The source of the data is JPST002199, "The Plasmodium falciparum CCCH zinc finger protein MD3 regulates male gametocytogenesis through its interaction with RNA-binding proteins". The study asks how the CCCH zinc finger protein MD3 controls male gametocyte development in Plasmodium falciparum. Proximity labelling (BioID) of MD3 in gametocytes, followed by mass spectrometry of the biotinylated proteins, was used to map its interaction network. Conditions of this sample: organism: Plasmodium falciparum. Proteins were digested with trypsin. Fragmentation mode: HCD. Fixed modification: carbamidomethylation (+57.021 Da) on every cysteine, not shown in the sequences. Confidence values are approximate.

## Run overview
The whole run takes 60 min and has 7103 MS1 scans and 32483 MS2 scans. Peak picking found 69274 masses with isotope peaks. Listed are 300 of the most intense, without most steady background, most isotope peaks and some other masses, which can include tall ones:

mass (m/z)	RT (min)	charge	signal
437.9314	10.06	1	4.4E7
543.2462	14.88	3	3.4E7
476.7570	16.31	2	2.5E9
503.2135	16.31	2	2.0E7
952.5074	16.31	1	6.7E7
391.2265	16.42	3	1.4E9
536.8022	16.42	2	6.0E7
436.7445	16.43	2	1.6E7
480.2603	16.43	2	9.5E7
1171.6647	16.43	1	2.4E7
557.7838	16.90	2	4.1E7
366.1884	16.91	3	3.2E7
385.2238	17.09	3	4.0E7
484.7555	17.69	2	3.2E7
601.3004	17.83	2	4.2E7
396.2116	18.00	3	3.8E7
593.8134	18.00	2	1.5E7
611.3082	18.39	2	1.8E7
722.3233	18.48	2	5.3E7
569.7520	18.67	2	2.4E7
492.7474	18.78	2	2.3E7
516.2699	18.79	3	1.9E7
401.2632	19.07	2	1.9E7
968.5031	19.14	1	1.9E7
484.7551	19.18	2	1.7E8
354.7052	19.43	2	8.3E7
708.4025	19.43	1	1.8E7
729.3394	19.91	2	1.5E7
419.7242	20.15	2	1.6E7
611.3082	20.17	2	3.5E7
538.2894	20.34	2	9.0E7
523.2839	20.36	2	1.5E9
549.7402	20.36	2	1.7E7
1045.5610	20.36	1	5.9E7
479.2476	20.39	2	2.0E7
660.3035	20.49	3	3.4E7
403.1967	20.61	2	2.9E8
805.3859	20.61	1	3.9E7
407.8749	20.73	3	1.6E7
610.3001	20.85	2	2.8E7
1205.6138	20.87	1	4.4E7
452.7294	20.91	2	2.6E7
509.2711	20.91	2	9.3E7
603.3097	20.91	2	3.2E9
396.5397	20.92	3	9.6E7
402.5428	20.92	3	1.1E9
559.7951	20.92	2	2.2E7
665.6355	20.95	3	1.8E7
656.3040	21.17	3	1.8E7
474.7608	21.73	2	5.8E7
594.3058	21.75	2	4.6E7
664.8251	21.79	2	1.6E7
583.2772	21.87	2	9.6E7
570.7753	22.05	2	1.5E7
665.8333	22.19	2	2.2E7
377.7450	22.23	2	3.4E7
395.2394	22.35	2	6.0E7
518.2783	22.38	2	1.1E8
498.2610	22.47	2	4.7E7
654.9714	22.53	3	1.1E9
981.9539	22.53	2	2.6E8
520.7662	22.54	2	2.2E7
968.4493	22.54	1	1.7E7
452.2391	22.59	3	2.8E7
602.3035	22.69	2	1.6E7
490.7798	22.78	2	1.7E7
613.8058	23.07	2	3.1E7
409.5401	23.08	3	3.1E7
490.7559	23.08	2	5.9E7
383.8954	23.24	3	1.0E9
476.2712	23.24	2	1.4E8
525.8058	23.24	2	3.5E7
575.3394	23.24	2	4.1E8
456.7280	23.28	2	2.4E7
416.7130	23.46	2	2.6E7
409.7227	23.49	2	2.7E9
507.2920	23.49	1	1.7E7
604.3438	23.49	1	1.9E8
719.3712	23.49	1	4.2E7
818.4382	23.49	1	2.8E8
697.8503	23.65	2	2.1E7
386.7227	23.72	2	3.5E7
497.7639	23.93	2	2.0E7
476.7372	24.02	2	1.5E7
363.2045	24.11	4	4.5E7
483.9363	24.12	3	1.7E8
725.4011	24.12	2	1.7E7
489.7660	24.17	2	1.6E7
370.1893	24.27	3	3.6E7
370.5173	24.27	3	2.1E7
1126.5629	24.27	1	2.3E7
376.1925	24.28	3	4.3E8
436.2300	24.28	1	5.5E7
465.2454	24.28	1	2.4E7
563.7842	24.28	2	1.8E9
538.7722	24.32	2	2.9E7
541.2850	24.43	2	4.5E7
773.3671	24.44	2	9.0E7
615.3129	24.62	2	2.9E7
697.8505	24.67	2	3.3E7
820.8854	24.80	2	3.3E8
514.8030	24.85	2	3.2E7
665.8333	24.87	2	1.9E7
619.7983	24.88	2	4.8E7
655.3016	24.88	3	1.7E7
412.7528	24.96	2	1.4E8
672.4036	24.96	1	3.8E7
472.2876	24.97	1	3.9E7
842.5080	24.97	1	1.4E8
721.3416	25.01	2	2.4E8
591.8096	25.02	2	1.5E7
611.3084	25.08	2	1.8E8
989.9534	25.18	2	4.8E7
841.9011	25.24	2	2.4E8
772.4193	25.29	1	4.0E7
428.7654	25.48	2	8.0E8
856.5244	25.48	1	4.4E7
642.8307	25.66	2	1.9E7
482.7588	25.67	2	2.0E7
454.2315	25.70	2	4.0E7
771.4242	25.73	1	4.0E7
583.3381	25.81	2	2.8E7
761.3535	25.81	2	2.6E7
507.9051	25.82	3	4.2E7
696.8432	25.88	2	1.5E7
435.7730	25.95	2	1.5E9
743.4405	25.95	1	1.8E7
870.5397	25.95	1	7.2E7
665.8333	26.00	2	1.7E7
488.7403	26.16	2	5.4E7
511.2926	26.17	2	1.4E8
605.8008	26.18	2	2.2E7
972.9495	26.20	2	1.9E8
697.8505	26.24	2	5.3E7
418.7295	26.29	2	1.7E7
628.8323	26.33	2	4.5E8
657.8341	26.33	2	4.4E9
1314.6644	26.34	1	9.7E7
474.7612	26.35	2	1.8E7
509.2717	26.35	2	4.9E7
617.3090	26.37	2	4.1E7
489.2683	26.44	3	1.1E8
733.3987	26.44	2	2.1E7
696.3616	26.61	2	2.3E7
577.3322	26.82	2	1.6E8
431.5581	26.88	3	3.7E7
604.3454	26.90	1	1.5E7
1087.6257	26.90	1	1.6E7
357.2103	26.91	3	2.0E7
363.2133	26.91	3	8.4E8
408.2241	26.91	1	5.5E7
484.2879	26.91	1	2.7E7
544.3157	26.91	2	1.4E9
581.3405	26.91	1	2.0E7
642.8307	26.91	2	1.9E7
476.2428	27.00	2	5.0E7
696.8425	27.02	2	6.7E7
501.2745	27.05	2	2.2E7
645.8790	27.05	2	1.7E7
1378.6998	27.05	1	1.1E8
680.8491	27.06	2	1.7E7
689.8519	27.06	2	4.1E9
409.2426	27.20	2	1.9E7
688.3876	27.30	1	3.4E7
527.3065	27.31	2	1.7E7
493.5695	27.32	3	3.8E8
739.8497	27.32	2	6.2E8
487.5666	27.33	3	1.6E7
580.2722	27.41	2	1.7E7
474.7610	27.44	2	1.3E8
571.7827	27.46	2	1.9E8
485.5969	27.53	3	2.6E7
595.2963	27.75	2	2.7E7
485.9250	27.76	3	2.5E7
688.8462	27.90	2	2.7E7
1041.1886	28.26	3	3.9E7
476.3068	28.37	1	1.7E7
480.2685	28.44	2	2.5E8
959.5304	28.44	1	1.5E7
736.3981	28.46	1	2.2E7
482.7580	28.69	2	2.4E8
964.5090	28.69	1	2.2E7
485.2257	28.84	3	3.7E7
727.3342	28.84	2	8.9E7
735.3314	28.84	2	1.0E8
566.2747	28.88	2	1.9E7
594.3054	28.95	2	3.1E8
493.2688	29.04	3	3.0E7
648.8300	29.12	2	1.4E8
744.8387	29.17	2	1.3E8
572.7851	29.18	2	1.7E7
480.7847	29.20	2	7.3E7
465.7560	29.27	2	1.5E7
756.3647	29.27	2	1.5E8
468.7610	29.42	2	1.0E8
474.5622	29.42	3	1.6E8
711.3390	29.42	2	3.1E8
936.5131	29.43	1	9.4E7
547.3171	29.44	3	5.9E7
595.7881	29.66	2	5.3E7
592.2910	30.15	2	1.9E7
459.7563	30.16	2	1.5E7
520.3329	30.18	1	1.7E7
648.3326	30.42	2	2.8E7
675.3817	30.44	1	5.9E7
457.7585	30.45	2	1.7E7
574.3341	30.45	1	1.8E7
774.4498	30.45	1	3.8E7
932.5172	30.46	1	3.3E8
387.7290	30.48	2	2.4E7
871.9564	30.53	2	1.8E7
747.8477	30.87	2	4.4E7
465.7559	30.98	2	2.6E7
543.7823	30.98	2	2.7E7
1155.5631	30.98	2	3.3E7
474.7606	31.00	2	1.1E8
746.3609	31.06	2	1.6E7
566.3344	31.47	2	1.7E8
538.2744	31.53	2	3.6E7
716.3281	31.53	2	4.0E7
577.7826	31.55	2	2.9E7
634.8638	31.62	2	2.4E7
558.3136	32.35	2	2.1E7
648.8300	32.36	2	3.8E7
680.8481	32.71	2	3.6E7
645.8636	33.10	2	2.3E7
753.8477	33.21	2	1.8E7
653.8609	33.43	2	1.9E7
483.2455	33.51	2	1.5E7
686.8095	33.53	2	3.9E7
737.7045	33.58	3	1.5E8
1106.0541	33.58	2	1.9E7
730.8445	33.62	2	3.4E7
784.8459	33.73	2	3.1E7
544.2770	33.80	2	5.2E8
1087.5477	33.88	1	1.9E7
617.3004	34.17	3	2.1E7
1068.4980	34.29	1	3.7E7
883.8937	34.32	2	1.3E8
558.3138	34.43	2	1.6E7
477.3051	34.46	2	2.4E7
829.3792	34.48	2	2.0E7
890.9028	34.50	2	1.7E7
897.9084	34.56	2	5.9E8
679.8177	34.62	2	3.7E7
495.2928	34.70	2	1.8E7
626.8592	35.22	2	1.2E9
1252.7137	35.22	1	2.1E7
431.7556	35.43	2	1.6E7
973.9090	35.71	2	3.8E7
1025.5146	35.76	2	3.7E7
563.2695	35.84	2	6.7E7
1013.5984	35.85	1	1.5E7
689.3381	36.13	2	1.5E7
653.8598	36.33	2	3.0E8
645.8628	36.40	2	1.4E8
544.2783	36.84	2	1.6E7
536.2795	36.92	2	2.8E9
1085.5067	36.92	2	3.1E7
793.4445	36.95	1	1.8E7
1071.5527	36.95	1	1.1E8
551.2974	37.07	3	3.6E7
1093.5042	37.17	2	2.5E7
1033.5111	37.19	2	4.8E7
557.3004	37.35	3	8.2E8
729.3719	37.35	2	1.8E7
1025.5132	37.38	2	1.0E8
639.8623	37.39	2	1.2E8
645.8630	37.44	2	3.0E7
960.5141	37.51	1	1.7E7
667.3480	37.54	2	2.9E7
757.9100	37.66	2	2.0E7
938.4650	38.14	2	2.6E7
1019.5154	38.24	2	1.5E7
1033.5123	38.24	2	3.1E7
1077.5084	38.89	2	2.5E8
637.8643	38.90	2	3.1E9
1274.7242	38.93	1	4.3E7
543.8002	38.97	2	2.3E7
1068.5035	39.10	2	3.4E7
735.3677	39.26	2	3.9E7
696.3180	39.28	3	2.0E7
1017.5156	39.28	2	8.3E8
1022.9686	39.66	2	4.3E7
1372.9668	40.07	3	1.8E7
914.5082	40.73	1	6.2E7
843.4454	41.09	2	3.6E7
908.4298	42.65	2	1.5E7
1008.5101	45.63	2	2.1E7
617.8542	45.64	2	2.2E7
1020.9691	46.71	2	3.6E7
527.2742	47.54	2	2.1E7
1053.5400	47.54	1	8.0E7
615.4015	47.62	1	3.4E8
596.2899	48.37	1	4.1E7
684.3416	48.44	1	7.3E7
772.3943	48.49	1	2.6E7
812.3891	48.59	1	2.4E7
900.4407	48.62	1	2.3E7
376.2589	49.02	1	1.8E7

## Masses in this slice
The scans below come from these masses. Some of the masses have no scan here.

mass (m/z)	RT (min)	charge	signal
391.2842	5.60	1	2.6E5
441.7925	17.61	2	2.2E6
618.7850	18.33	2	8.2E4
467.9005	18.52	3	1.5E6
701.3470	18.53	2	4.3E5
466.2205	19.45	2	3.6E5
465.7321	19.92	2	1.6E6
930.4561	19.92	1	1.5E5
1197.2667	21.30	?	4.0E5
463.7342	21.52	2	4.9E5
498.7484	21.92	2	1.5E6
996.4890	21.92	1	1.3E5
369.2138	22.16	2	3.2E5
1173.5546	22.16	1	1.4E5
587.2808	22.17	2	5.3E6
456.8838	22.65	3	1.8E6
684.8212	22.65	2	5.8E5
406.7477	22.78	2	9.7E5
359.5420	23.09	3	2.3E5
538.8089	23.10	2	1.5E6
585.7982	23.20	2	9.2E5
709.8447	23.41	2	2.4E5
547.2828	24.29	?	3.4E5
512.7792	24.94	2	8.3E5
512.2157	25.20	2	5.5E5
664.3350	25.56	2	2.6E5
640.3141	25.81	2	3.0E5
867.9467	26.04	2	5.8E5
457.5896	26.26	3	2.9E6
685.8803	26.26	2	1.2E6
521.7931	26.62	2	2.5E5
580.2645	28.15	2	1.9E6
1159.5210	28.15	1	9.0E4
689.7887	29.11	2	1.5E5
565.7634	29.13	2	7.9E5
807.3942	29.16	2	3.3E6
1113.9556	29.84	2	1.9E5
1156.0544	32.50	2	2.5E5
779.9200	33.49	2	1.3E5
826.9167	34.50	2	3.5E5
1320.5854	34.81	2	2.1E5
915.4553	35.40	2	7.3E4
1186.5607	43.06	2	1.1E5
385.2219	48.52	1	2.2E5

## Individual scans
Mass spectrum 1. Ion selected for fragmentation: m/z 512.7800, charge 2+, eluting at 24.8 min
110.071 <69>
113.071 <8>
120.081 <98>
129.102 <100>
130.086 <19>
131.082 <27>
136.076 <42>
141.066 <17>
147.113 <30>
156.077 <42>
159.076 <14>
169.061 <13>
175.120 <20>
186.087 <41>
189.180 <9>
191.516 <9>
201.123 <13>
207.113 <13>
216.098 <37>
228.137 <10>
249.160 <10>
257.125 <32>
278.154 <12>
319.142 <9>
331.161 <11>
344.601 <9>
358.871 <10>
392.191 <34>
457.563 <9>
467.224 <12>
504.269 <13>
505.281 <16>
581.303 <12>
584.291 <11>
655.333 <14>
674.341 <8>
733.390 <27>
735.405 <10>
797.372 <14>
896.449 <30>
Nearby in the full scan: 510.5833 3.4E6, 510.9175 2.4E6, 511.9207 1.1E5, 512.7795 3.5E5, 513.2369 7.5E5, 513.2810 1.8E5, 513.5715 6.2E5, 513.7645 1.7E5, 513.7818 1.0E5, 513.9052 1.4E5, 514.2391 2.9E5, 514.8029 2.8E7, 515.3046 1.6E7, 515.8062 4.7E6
Shortlist: {"KYDIINMK": 0.99}
Annotation: y(1) +K at 147.11; y(2) +M at 278.15; y(3) +N at 392.19; y(4) +I at 505.28; y(6) +DI at 733.39; y(7) +Y at 896.45; y(1)-H2O at 129.10; y(1)-NH3 at 130.09; prec-NH3²⁺ at 504.27; imm. Y at 136.08

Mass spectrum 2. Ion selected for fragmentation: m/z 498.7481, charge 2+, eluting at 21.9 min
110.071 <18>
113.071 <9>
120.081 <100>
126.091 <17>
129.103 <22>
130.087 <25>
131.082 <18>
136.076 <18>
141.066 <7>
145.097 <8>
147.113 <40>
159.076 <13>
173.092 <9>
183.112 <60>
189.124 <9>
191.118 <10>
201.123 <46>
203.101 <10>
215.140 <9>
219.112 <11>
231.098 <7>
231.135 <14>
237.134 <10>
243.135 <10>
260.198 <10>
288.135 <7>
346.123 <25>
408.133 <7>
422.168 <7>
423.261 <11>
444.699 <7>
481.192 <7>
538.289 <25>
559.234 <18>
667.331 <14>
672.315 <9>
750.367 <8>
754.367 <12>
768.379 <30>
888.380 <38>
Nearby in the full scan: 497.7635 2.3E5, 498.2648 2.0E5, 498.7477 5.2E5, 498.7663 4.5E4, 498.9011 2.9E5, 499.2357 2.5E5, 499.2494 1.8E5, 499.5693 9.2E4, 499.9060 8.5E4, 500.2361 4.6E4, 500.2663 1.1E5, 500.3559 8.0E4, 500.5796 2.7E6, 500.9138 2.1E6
Shortlist: {"EVTEDYIK": 0.99}
Annotation: y(1) +K at 147.11; y(2) +I at 260.20; y(3) +Y at 423.26; y(4) +D at 538.29; y(5) +E at 667.33; y(6) +T at 768.38; y(1)-H2O at 129.10; y(1)-NH3 at 130.09; y(6)-H2O at 750.37; a(2) at 201.12; internal TED at 346.12; imm. Y at 136.08

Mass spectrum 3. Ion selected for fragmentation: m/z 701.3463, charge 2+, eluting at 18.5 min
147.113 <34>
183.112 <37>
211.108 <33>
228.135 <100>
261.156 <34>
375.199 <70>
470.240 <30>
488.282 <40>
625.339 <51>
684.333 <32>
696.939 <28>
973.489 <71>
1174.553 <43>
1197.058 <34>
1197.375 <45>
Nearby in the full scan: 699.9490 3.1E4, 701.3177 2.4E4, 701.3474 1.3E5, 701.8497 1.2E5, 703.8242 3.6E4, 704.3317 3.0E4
Shortlist: {"LNNSSNFHINNK": 0.99}
Annotation: y(1) +K at 147.11; y(2) +N at 261.16; y(3) +N at 375.20; y(4) +I at 488.28; y(5) +H at 625.34; y(8) +SNF at 973.49; y(10) +NS at 1174.55; b(2) +LN at 228.14; b(2)-NH3 at 211.11

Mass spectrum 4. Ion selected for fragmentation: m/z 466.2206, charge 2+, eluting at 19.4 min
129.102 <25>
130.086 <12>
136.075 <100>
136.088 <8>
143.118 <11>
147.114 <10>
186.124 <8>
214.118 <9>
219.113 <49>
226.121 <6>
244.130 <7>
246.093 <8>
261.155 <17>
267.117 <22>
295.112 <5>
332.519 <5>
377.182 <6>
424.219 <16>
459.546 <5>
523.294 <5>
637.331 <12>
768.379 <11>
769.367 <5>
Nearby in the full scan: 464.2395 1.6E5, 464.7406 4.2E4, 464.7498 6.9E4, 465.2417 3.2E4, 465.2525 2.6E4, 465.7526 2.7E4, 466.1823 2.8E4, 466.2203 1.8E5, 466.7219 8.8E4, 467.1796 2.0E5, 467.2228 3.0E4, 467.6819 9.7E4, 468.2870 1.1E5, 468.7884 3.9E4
Shortlist: {"YMNVYNK": 0.99}
Annotation: y(1) +K at 147.11; y(2) +N at 261.16; y(3) +Y at 424.22; y(4) +V at 523.29; y(5) +N at 637.33; y(6) +M at 768.38; b(2) +YM at 295.11; y(1)-H2O at 129.10; y(1)-NH3 at 130.09; y(2)-NH3 at 244.13; a(2) at 267.12; internal NV-CO at 186.12; internal NV at 214.12; internal MN at 246.09; internal NVY at 377.18; imm. Y at 136.08

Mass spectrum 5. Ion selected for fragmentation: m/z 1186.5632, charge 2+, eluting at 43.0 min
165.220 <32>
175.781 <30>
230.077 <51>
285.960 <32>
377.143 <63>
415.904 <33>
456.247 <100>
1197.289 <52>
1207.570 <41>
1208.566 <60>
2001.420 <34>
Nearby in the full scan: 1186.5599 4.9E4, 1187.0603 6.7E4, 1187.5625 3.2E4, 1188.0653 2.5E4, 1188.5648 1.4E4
Shortlist: {"DNFICTTSILPNFYETPPDK": 0.60}
Annotation: y(4) at 456.25; y(10) at 1207.57; b(2) +DN at 230.08; b(3) +F at 377.14; y(10) iso1 at 1208.57

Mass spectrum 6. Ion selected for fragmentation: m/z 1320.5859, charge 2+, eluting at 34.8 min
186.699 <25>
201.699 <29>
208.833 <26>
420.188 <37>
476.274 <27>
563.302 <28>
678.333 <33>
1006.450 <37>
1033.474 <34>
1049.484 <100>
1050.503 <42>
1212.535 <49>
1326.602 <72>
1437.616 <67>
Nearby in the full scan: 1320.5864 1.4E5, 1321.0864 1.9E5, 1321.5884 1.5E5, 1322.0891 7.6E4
Shortlist: {"NTFGFLDNNYQNYGSNNNSSLEK": 0.90}
Annotation: y(4) at 476.27; y(5) +S at 563.30; y(10) at 1049.48; y(11) +Y at 1212.54; y(12) +N at 1326.60; b(4) at 420.19; y(13)-NH3 at 1437.62

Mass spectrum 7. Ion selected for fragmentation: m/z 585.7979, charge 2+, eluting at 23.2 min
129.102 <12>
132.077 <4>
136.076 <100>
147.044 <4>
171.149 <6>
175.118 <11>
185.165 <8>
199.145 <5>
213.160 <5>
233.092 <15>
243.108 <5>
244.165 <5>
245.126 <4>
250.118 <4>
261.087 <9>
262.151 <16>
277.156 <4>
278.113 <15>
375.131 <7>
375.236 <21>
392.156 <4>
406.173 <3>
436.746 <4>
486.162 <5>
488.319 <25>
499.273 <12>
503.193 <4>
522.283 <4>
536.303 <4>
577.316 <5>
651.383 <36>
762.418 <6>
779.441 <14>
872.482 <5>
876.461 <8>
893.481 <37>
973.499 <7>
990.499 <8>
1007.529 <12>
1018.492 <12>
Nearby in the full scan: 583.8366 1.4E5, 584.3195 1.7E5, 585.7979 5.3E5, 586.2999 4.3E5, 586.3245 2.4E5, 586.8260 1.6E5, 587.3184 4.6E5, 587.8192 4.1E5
Shortlist: {"YNNQYIISR": 0.99}
Annotation: y(1) +R at 175.12; y(2) +S at 262.15; y(3) +I at 375.24; y(4) +I at 488.32; y(5) +Y at 651.38; y(6) +Q at 779.44; y(7) +N at 893.48; y(8) +N at 1007.53; b(2) +YN at 278.11; b(3) +N at 392.16; y(2)-NH3 at 245.13; y(6)-NH3 at 762.42; y(7)-NH3 at 876.46; y(8)-NH3 at 990.50; b(2)-NH3 at 261.09; b(3)-NH3 at 375.13; b(4)-NH3 at 503.19; a(2) at 250.12; internal NQ at 243.11; internal YI at 277.16; internal NQY at 406.17; imm. Y at 136.08

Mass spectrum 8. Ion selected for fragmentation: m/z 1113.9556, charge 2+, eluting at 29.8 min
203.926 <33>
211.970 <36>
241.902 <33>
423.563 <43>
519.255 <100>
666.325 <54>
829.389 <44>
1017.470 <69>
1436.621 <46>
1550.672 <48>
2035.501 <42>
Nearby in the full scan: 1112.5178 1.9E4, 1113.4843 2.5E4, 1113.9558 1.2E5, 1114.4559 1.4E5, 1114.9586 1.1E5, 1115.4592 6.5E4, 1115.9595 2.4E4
Shortlist: {"DGNENFNNSSMTSYFSNNGK": 0.90}
Annotation: y(5) at 519.26; y(6) +F at 666.33; y(7) +Y at 829.39; y(9) +TS at 1017.47; y(13) at 1436.62; y(14) +N at 1550.67

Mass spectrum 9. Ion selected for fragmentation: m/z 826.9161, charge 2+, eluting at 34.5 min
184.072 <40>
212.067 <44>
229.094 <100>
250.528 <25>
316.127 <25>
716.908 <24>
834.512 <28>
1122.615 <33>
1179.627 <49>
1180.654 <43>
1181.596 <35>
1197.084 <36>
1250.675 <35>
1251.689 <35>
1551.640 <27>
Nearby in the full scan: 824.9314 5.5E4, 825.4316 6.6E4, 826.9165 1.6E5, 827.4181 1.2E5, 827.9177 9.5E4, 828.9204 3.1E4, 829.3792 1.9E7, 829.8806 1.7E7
Shortlist: {"NNSSAGSNSFSNILLK": 0.90}
Annotation: y(7) at 834.51; y(10) +SNS at 1122.62; y(11) +G at 1179.63; y(12) +A at 1250.68; b(2) +NN at 229.09; b(3) +S at 316.13; b(2)-NH3 at 212.07; y(12) iso1 at 1251.69

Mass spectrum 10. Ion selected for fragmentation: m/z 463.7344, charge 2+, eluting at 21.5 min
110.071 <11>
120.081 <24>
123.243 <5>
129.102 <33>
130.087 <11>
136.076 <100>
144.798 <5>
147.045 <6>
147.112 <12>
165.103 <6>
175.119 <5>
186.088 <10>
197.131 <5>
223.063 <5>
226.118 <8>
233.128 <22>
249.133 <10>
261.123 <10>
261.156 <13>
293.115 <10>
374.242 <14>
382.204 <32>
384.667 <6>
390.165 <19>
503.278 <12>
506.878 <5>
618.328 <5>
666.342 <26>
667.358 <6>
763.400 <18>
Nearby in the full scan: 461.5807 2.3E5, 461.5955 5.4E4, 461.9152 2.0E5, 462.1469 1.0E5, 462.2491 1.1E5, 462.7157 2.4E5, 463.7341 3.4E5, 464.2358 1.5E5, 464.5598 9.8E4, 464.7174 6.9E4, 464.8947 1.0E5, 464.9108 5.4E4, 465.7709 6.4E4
Shortlist: {"YPYEINK": 0.99}
Annotation: y(1) +K at 147.11; y(2) +N at 261.16; y(3) +I at 374.24; y(4) +E at 503.28; y(5) +Y at 666.34; y(6) +P at 763.40; y(6)²⁺ at 382.20; b(2) +YP at 261.12; y(1)-H2O at 129.10; y(1)-NH3 at 130.09; a(2) at 233.13; internal YE at 293.12; internal PYE at 390.17; imm. Y at 136.08

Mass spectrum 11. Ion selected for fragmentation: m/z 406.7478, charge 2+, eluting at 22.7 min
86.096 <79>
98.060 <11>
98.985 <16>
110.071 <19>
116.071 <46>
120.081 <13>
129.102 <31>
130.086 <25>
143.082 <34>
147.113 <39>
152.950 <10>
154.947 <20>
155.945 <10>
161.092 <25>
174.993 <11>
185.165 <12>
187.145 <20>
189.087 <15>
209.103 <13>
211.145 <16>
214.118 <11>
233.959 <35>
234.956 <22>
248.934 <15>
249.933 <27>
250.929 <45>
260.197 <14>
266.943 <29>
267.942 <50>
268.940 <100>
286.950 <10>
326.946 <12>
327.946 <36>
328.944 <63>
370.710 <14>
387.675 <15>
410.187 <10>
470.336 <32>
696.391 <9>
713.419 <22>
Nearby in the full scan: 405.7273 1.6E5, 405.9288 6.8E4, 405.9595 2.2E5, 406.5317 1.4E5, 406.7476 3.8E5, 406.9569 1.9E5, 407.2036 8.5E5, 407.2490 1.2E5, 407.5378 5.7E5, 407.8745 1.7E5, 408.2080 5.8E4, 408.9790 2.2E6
Shortlist: {"VNEPLIK": 0.85}
Annotation: y(1) +K at 147.11; y(2) +I at 260.20; y(4) +PL at 470.34; y(6) +NE at 713.42; b(2) +VN at 214.12; y(1)-H2O at 129.10; y(1)-NH3 at 130.09; y(6)-NH3 at 696.39; imm. L/I at 86.10

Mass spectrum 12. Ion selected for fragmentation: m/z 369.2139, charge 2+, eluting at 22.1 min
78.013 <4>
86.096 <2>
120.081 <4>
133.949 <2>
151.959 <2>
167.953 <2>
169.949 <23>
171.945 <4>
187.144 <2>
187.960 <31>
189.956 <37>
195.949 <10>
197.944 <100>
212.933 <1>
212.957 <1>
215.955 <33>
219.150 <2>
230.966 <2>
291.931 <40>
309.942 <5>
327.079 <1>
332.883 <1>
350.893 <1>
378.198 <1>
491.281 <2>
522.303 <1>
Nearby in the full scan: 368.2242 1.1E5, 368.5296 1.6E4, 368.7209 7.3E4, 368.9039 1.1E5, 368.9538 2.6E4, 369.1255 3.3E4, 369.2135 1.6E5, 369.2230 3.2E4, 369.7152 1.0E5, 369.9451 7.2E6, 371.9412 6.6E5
Shortlist: {"FVLSSGK": 0.55}
Annotation: y(4) at 378.20; y(5) +L at 491.28; a(2) at 219.15; imm. L/I at 86.10; imm. F at 120.08

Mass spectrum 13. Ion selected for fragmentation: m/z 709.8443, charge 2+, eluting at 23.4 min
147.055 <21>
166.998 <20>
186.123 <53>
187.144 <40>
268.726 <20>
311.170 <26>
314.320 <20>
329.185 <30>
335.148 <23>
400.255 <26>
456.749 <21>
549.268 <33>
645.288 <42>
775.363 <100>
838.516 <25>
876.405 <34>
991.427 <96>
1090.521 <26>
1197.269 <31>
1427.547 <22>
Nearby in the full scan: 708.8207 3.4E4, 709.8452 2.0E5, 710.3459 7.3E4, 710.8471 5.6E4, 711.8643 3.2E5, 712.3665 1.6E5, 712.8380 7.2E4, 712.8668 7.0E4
Shortlist: {"LTNVDTPECIEK": 0.90}
Annotation: y(4) at 549.27; y(6) +PE at 775.36; y(7) +T at 876.41; y(8) +D at 991.43; y(9) +V at 1090.52; b(3) +LTN at 329.19; b(3)-H2O at 311.17; a(2) at 187.14

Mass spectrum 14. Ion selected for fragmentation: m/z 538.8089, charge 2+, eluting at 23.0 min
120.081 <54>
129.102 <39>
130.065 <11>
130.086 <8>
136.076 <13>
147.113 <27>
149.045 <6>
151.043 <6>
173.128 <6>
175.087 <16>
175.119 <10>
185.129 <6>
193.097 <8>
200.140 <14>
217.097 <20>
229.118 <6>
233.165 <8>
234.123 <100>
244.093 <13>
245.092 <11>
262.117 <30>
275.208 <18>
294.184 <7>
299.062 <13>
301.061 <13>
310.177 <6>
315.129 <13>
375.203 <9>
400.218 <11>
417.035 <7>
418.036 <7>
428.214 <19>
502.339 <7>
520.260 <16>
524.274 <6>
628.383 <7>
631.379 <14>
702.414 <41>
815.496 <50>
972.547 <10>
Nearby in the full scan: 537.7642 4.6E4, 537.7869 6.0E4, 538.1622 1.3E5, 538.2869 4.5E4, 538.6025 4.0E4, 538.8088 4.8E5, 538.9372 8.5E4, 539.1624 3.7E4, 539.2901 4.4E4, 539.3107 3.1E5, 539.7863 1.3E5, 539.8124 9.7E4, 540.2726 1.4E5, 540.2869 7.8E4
Shortlist: {"NFLAENIKK": 0.99}
Annotation: y(1) +K at 147.11; y(2) +K at 275.21; y(4) +NI at 502.34; y(5) +E at 631.38; y(6) +A at 702.41; y(7) +L at 815.50; b(2) +NF at 262.12; b(3) +L at 375.20; y(1)-H2O at 129.10; y(1)-NH3 at 130.09; b(2)-NH3 at 245.09; a(2) at 234.12; internal LA at 185.13; internal EN at 244.09; internal AEN at 315.13; internal LAEN at 428.21; imm. F at 120.08

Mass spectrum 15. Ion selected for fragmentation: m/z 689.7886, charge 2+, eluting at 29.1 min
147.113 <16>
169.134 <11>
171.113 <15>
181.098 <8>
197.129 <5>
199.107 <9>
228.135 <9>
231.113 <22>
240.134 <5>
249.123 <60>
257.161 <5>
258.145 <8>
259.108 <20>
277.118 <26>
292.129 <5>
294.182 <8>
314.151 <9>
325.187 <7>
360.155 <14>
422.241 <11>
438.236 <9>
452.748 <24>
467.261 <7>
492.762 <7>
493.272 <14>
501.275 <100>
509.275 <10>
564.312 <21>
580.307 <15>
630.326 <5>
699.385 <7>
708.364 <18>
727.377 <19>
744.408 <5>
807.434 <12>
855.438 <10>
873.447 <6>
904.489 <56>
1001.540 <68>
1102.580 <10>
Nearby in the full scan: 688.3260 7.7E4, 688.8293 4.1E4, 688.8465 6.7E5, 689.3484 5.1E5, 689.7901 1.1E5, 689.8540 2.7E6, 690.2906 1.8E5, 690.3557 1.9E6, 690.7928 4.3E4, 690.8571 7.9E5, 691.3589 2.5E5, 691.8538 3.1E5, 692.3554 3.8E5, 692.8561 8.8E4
Shortlist: none found
Several fragments fit a peptide of similar m/z: EFTPPVQAAYQK, charge 2, m/z 689.85; its peaks: y(1) at 147.11; b(2) at 277.12; y(3) at 438.24; y(4) at 509.28; y(5) at 580.31; y(6) at 708.36; y(7) at 807.43; y(8) at 904.49; y(9) at 1001.54

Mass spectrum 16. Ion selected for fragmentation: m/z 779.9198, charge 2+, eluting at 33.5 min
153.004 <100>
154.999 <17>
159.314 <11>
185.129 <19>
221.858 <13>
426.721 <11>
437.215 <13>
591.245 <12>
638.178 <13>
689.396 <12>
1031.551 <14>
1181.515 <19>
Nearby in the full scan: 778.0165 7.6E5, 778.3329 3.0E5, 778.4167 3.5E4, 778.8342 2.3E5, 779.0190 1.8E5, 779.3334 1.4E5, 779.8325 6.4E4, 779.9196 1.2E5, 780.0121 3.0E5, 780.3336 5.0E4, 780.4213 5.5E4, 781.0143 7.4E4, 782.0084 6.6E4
Shortlist: {"IAETLNIDESVLNK": 0.60}
Annotation: y(6) at 689.40; y(9) +NID at 1031.55; b(2) +IA at 185.13

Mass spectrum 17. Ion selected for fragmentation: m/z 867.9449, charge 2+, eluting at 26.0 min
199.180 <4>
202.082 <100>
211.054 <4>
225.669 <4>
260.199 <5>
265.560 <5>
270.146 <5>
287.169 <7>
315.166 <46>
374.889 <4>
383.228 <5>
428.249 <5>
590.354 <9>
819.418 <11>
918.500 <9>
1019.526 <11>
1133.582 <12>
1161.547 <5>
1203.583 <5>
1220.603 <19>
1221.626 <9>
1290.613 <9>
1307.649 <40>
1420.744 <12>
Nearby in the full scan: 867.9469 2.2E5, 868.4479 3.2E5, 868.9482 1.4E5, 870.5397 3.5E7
Shortlist: {"SNIISSNTVNDTTQIK": 0.99}
Annotation: y(2) +IK at 260.20; y(5) +TTQ at 590.35; y(7) +ND at 819.42; y(8) +V at 918.50; y(9) +T at 1019.53; y(10) +N at 1133.58; y(11) +S at 1220.60; y(12) +S at 1307.65; y(13) +I at 1420.74; b(2) +SN at 202.08; b(3) +I at 315.17; b(4) +I at 428.25; y(11)-NH3 at 1203.58; y(12)-NH3 at 1290.61; a(3) at 287.17

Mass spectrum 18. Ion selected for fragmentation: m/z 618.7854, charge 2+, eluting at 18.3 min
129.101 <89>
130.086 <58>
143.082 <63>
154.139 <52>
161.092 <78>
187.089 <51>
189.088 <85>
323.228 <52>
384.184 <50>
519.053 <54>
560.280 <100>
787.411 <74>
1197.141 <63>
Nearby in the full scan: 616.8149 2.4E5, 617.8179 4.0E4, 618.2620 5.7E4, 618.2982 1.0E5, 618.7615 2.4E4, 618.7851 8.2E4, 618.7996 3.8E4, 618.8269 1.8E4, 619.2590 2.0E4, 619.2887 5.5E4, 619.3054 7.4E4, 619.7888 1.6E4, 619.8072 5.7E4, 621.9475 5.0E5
Shortlist: {"STTCNINVDGR": 0.90}
Annotation: y(5) at 560.28; y(7) +NI at 787.41; b(2) +ST at 189.09; a(2) at 161.09

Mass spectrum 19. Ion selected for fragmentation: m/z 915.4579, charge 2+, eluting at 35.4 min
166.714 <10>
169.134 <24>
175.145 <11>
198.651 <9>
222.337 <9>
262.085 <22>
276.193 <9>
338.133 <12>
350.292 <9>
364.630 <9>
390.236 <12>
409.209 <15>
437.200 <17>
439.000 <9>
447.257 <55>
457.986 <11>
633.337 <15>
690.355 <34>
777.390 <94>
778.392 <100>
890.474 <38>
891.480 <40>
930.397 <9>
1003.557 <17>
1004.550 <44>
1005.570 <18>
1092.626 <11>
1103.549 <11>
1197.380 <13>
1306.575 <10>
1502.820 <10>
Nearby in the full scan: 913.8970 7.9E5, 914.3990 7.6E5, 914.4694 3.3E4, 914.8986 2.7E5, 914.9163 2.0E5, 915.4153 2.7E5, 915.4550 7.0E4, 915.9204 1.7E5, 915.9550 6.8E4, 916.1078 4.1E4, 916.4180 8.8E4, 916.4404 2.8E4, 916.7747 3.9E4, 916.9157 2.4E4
Shortlist: unknown

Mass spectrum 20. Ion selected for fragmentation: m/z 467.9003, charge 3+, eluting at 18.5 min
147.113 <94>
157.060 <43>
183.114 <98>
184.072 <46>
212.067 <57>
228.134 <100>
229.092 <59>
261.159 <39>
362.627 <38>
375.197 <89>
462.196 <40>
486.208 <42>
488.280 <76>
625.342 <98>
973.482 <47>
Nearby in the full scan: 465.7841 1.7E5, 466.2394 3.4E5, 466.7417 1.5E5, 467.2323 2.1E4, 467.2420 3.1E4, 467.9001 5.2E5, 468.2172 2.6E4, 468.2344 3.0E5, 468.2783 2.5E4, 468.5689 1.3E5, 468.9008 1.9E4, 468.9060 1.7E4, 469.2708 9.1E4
The same neutral mass as scan 3, in a different charge state and at about the same time. Recurring here: that scan's b(2), y(1), y(2), y(3), y(4), y(5) and y(8).
Shortlist: {"LNNSSNFHINNK": 0.99}
Annotation: y(1) +K at 147.11; y(2) +N at 261.16; y(3) +N at 375.20; y(4) +I at 488.28; y(5) +H at 625.34; y(8) +SNF at 973.48; b(2) +LN at 228.13; internal NN at 229.09; internal SNFH at 486.21

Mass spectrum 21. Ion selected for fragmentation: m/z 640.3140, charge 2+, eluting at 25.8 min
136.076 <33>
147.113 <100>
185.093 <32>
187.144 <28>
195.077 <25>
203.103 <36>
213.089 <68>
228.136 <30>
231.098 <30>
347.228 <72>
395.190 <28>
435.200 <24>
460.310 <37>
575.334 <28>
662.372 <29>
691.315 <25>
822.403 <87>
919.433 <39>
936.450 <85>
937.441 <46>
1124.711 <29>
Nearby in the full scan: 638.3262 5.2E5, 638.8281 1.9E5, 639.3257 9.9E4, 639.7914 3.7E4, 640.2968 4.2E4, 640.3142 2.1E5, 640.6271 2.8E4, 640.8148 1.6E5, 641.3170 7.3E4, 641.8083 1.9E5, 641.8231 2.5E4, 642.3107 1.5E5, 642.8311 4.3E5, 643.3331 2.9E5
Shortlist: {"ETLNCSDISIK": 0.99}
Annotation: y(1) +K at 147.11; y(3) +SI at 347.23; y(4) +I at 460.31; y(5) +D at 575.33; y(6) +S at 662.37; y(7) +C at 822.40; y(8) +N at 936.45; b(2) +ET at 231.10; y(8)-NH3 at 919.43; b(2)-H2O at 213.09; a(2) at 203.10; internal LN at 228.14

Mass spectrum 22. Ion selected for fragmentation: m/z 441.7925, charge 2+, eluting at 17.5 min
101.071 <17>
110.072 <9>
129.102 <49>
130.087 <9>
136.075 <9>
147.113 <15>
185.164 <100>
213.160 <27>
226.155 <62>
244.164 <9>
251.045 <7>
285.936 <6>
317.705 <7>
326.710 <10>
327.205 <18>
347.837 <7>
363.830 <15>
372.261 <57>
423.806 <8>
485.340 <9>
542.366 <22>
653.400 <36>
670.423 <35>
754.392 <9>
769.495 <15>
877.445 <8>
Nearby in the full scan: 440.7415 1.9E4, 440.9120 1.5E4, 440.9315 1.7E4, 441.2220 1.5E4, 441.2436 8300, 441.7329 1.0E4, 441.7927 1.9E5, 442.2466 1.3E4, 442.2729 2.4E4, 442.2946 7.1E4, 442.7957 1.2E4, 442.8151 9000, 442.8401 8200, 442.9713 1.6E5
Shortlist: {"LVQGLPKK": 0.99}
Annotation: y(1) +K at 147.11; y(3) +PK at 372.26; y(4) +L at 485.34; y(5) +G at 542.37; y(6) +Q at 670.42; y(7) +V at 769.50; b(2) +LV at 213.16; y(1)-H2O at 129.10; y(1)-NH3 at 130.09; y(6)-NH3 at 653.40; y(6)-NH3²⁺ at 327.21; a(2) at 185.16; internal PK at 226.16; imm. Q at 101.07

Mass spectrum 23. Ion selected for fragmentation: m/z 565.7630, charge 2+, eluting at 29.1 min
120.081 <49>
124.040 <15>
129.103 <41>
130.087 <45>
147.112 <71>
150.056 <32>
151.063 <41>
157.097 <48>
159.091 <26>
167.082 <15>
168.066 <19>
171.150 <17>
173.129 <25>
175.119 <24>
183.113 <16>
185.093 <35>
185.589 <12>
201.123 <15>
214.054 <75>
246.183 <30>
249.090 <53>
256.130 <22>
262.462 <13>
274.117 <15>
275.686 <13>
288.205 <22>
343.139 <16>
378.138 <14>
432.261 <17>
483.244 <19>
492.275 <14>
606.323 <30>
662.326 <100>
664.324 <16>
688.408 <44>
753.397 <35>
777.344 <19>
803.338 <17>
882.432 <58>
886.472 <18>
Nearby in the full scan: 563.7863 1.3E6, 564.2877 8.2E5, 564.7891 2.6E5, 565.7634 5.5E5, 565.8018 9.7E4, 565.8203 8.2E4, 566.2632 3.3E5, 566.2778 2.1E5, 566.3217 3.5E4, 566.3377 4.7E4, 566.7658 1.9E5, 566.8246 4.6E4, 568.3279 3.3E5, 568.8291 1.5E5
Shortlist: {"TM[+15.9949]EFSSWVK": 0.99}
Annotation: y(1) +K at 147.11; y(2) +V at 246.18; y(3) +W at 432.26; y(5) +SS at 606.32; y(6) +F at 753.40; y(7) +E at 882.43; b(2) +TM[+15.9949] at 249.09; b(3) +E at 378.14; y(1)-H2O at 129.10; y(1)-NH3 at 130.09; b(2)-CH4SO at 185.09; imm. F at 120.08; imm. W at 159.09

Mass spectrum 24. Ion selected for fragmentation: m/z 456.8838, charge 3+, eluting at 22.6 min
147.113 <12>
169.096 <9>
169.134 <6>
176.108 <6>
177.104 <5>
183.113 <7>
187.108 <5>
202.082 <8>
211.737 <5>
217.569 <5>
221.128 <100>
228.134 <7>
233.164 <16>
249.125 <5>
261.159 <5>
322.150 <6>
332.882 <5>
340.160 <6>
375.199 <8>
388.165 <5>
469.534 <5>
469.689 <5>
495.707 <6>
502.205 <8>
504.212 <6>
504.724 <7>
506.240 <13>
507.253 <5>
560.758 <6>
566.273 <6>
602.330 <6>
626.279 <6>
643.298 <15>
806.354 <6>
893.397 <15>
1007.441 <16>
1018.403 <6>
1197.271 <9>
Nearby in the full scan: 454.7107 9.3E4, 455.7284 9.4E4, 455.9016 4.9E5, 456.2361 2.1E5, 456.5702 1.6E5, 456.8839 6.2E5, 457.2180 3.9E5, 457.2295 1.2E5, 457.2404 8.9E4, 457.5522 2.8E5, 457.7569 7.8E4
Shortlist: {"TFINSYHMNNK": 0.99}
Annotation: y(1) +K at 147.11; y(2) +N at 261.16; y(3) +N at 375.20; y(4) +M at 506.24; y(5) +H at 643.30; y(5)²⁺ at 322.15; y(6) +Y at 806.35; y(7) +S at 893.40; y(8) +N at 1007.44; y(8)²⁺ at 504.21; y(9)²⁺ +I at 560.76; b(2) +TF at 249.13; y(5)-NH3 at 626.28; y(8)-NH3²⁺ at 495.71; a(2) at 221.13; internal NS at 202.08; internal IN at 228.13; internal SYH at 388.17; internal NSYH at 502.21

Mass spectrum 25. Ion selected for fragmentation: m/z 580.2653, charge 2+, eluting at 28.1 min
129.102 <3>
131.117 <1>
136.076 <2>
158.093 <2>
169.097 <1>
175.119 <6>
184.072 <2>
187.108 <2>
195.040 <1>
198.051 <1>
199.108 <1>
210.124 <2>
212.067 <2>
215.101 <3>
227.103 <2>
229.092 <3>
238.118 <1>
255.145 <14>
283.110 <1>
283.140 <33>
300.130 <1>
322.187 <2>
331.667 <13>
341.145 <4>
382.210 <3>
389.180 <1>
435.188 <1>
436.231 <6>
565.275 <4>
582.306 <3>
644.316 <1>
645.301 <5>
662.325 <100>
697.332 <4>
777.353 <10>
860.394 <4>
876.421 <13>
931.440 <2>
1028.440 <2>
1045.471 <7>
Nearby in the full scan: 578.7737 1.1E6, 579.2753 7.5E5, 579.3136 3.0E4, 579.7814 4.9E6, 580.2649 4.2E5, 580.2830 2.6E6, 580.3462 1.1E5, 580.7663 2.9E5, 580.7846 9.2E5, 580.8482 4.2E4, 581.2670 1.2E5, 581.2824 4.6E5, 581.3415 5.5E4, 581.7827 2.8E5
Shortlist: {"NNAYDYMLR": 0.99}
Annotation: y(1) +R at 175.12; y(4) +YML at 582.31; y(5) +D at 697.33; y(6) +Y at 860.39; y(7) +A at 931.44; y(8) +N at 1045.47; b(2) +NN at 229.09; b(3) +A at 300.13; y(1)-NH3 at 158.09; y(4)-NH3 at 565.28; y(4)-NH3²⁺ at 283.14; y(8)-NH3 at 1028.44; b(2)-NH3 at 212.07; imm. Y at 136.08

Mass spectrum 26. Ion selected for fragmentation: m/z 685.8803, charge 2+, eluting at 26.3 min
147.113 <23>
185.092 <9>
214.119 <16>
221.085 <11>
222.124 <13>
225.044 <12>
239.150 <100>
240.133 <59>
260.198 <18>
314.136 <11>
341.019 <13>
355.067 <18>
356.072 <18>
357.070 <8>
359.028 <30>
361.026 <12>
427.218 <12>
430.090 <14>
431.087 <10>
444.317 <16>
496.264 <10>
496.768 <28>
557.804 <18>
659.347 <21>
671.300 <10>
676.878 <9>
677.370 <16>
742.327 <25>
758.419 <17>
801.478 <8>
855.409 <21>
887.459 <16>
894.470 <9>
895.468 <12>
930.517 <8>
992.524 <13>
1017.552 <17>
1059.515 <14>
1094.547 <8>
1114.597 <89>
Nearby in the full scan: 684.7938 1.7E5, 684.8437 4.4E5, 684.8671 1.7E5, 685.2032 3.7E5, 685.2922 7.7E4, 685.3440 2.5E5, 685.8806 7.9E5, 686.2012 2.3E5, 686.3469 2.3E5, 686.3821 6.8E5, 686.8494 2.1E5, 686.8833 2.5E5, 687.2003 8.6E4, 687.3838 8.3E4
Shortlist: {"QKPSEIEDAIIK": 0.99}
Annotation: y(1) +K at 147.11; y(2) +I at 260.20; y(4) +AI at 444.32; y(7) +IED at 801.48; y(8) +E at 930.52; y(9) +S at 1017.55; y(10) +P at 1114.60; y(10)²⁺ at 557.80; b(2)-H2O at 239.15; b(2)-NH3 at 240.13; b(10)-NH3 at 1094.55; prec-H2O²⁺ at 676.88; prec-NH3²⁺ at 677.37; internal PS at 185.09; internal PSE at 314.14; internal PSEI at 427.22

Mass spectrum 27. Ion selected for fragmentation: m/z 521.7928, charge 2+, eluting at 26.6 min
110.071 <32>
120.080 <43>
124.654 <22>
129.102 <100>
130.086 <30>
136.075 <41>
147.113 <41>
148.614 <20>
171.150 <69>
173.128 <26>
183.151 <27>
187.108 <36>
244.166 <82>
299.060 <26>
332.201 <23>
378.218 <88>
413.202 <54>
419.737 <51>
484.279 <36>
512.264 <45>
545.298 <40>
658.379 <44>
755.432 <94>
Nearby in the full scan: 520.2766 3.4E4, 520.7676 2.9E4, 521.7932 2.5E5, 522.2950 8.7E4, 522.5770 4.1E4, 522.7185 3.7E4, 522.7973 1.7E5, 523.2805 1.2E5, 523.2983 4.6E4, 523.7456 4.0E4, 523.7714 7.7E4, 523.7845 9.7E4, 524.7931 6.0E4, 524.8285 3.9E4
Shortlist: {"VSTPLSDVPK": 0.99}
Annotation: y(1) +K at 147.11; y(2) +P at 244.17; y(5) +SDV at 545.30; y(6) +L at 658.38; y(7) +P at 755.43; y(7)²⁺ at 378.22; b(2) +VS at 187.11; y(1)-H2O at 129.10; y(1)-NH3 at 130.09; y(8)-H2O²⁺ at 419.74; internal PLSD at 413.20

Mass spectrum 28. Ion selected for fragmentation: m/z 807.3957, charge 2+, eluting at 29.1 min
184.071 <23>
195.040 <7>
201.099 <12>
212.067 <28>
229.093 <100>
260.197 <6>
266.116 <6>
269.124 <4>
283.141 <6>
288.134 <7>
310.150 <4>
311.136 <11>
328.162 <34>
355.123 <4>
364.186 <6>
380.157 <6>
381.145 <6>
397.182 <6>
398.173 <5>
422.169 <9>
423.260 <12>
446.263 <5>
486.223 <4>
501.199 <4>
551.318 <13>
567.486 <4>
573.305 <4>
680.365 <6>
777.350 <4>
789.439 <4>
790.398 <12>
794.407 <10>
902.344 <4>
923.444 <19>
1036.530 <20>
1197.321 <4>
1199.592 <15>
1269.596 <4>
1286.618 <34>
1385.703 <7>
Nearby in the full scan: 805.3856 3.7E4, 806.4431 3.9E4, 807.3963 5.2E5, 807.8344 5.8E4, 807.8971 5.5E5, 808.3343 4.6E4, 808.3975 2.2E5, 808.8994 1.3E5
Shortlist: {"NNVSYLENEQYLK": 0.99}
Annotation: y(2) +LK at 260.20; y(3) +Y at 423.26; y(4) +Q at 551.32; y(5) +E at 680.37; y(6) +N at 794.41; y(7) +E at 923.44; y(8) +L at 1036.53; y(9) +Y at 1199.59; y(10) +S at 1286.62; y(11) +V at 1385.70; b(2) +NN at 229.09; b(3) +V at 328.16; y(10)-NH3 at 1269.60; b(2)-NH3 at 212.07; b(3)-H2O at 310.15; b(3)-NH3 at 311.14; b(4)-H2O at 397.18; b(4)-NH3 at 398.17; a(2) at 201.10; internal SYL at 364.19; internal LENE at 486.22

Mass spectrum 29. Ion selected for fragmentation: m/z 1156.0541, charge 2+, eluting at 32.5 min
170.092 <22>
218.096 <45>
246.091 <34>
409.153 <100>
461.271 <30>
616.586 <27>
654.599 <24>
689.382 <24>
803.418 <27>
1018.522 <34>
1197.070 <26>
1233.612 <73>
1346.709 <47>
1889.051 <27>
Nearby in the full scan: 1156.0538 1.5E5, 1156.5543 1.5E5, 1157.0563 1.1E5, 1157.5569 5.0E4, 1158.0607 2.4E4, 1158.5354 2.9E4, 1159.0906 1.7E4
Shortlist: {"NMYLNNNTLTNTNNLDNSLK": 0.90}
Annotation: y(4) at 461.27; y(6) +LD at 689.38; y(7) +N at 803.42; y(9) +TN at 1018.52; y(11) +TN at 1233.61; y(12) +L at 1346.71; b(2) +NM at 246.09; b(3) +Y at 409.15; a(2) at 218.10

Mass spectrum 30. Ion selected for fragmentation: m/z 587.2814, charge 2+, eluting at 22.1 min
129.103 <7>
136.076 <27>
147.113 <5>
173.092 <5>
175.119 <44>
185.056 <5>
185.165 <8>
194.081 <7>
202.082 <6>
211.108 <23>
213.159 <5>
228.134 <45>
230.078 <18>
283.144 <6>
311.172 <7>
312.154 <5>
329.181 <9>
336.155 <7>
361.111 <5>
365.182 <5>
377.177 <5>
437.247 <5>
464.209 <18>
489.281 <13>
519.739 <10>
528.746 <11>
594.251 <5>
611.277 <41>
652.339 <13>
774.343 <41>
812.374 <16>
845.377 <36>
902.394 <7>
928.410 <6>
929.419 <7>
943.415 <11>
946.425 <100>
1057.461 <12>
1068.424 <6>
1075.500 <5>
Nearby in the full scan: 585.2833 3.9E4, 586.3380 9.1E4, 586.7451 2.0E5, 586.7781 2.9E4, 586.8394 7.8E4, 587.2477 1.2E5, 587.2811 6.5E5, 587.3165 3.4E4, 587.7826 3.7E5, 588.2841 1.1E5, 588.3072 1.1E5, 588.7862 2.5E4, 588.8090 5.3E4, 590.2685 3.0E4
Shortlist: {"VQTAYFSSDR": 0.99}
Annotation: y(1) +R at 175.12; y(3) +SD at 377.18; y(4) +S at 464.21; y(5) +F at 611.28; y(6) +Y at 774.34; y(7) +A at 845.38; y(8) +T at 946.43; b(2) +VQ at 228.13; b(3) +T at 329.18; y(5)-NH3 at 594.25; y(8)-H2O at 928.41; y(9)-NH3 at 1057.46; b(2)-NH3 at 211.11; b(3)-H2O at 311.17; b(3)-NH3 at 312.15; internal TA at 173.09; internal TAY at 336.16; imm. Y at 136.08; y(8)-H2O iso1 at 929.42

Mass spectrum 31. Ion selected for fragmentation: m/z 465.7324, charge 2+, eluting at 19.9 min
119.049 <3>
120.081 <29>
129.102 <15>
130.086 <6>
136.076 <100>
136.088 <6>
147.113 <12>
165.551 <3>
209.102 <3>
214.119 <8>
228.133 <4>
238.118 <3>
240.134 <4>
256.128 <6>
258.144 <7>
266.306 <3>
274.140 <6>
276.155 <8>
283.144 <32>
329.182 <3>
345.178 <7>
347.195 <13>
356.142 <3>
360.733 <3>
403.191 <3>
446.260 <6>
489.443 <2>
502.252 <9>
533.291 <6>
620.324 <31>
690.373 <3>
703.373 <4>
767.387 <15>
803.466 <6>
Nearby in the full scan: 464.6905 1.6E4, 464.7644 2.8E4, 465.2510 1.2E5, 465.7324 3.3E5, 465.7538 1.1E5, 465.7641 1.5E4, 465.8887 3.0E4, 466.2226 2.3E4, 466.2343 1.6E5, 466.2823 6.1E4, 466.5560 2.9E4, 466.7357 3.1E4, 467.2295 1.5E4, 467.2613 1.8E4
Shortlist: {"YFSSVAEK": 0.99}
Annotation: y(1) +K at 147.11; y(2) +E at 276.16; y(3) +A at 347.20; y(4) +V at 446.26; y(5) +S at 533.29; y(6) +S at 620.32; y(7) +F at 767.39; y(1)-H2O at 129.10; y(1)-NH3 at 130.09; y(2)-H2O at 258.14; y(3)-H2O at 329.18; a(2) at 283.14; internal SSV-H2O at 256.13; internal SSV at 274.14; internal SSVA at 345.18; imm. F at 120.08; imm. Y at 136.08

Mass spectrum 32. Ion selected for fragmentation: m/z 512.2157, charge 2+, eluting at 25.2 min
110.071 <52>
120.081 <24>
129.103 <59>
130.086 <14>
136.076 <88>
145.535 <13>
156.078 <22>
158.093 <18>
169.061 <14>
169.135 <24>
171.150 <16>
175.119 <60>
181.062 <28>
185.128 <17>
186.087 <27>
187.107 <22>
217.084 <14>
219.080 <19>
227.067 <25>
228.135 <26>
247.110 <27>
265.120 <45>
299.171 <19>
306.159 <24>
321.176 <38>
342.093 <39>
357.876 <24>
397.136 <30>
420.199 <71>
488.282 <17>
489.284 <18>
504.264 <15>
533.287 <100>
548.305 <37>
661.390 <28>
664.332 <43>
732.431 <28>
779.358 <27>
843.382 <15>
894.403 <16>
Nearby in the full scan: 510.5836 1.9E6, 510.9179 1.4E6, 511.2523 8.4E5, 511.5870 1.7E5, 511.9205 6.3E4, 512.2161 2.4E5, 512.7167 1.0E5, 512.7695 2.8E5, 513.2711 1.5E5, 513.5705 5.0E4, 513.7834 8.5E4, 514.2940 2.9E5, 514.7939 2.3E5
Shortlist: {"EDDMLNMR": 0.99}
Annotation: y(1) +R at 175.12; y(2) +M at 306.16; y(3) +N at 420.20; y(4) +L at 533.29; y(5) +M at 664.33; y(6) +D at 779.36; y(1)-NH3 at 158.09; b(2)-H2O at 227.07; b(3)-H2O at 342.09; a(2) at 217.08

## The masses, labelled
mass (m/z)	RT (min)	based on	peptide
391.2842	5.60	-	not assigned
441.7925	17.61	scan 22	LVQGLPKK
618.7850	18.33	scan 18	STTCNINVDGR
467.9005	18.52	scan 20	LNNSSNFHINNK
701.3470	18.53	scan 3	LNNSSNFHINNK
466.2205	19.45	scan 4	YMNVYNK
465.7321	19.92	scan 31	YFSSVAEK
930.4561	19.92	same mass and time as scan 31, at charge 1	YFSSVAEK
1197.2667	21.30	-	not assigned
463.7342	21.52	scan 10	YPYEINK
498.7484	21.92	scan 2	EVTEDYIK
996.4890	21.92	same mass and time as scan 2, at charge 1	EVTEDYIK
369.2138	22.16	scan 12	FVLSSGK (uncertain)
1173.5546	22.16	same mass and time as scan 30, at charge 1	VQTAYFSSDR
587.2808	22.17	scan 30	VQTAYFSSDR
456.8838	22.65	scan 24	TFINSYHMNNK
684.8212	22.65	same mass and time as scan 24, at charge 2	TFINSYHMNNK
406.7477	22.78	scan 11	VNEPLIK
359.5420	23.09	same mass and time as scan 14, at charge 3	NFLAENIKK
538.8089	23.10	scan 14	NFLAENIKK
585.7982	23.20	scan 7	YNNQYIISR
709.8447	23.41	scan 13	LTNVDTPECIEK
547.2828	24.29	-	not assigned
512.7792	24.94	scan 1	KYDIINMK
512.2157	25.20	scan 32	EDDMLNMR
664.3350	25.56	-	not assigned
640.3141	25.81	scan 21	ETLNCSDISIK
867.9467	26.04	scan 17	SNIISSNTVNDTTQIK
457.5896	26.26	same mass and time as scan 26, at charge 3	QKPSEIEDAIIK
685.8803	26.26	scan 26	QKPSEIEDAIIK
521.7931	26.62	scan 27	VSTPLSDVPK
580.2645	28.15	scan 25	NNAYDYMLR
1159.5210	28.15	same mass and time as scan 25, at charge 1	NNAYDYMLR
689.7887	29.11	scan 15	not assigned
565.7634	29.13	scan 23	TM[+15.9949]EFSSWVK
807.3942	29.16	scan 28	NNVSYLENEQYLK
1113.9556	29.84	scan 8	DGNENFNNSSMTSYFSNNGK
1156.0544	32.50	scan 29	NMYLNNNTLTNTNNLDNSLK
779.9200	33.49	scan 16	IAETLNIDESVLNK (uncertain)
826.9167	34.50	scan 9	NNSSAGSNSFSNILLK
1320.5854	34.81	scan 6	NTFGFLDNNYQNYGSNNNSSLEK
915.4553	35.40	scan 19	not assigned
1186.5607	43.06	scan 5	DNFICTTSILPNFYETPPDK (uncertain)
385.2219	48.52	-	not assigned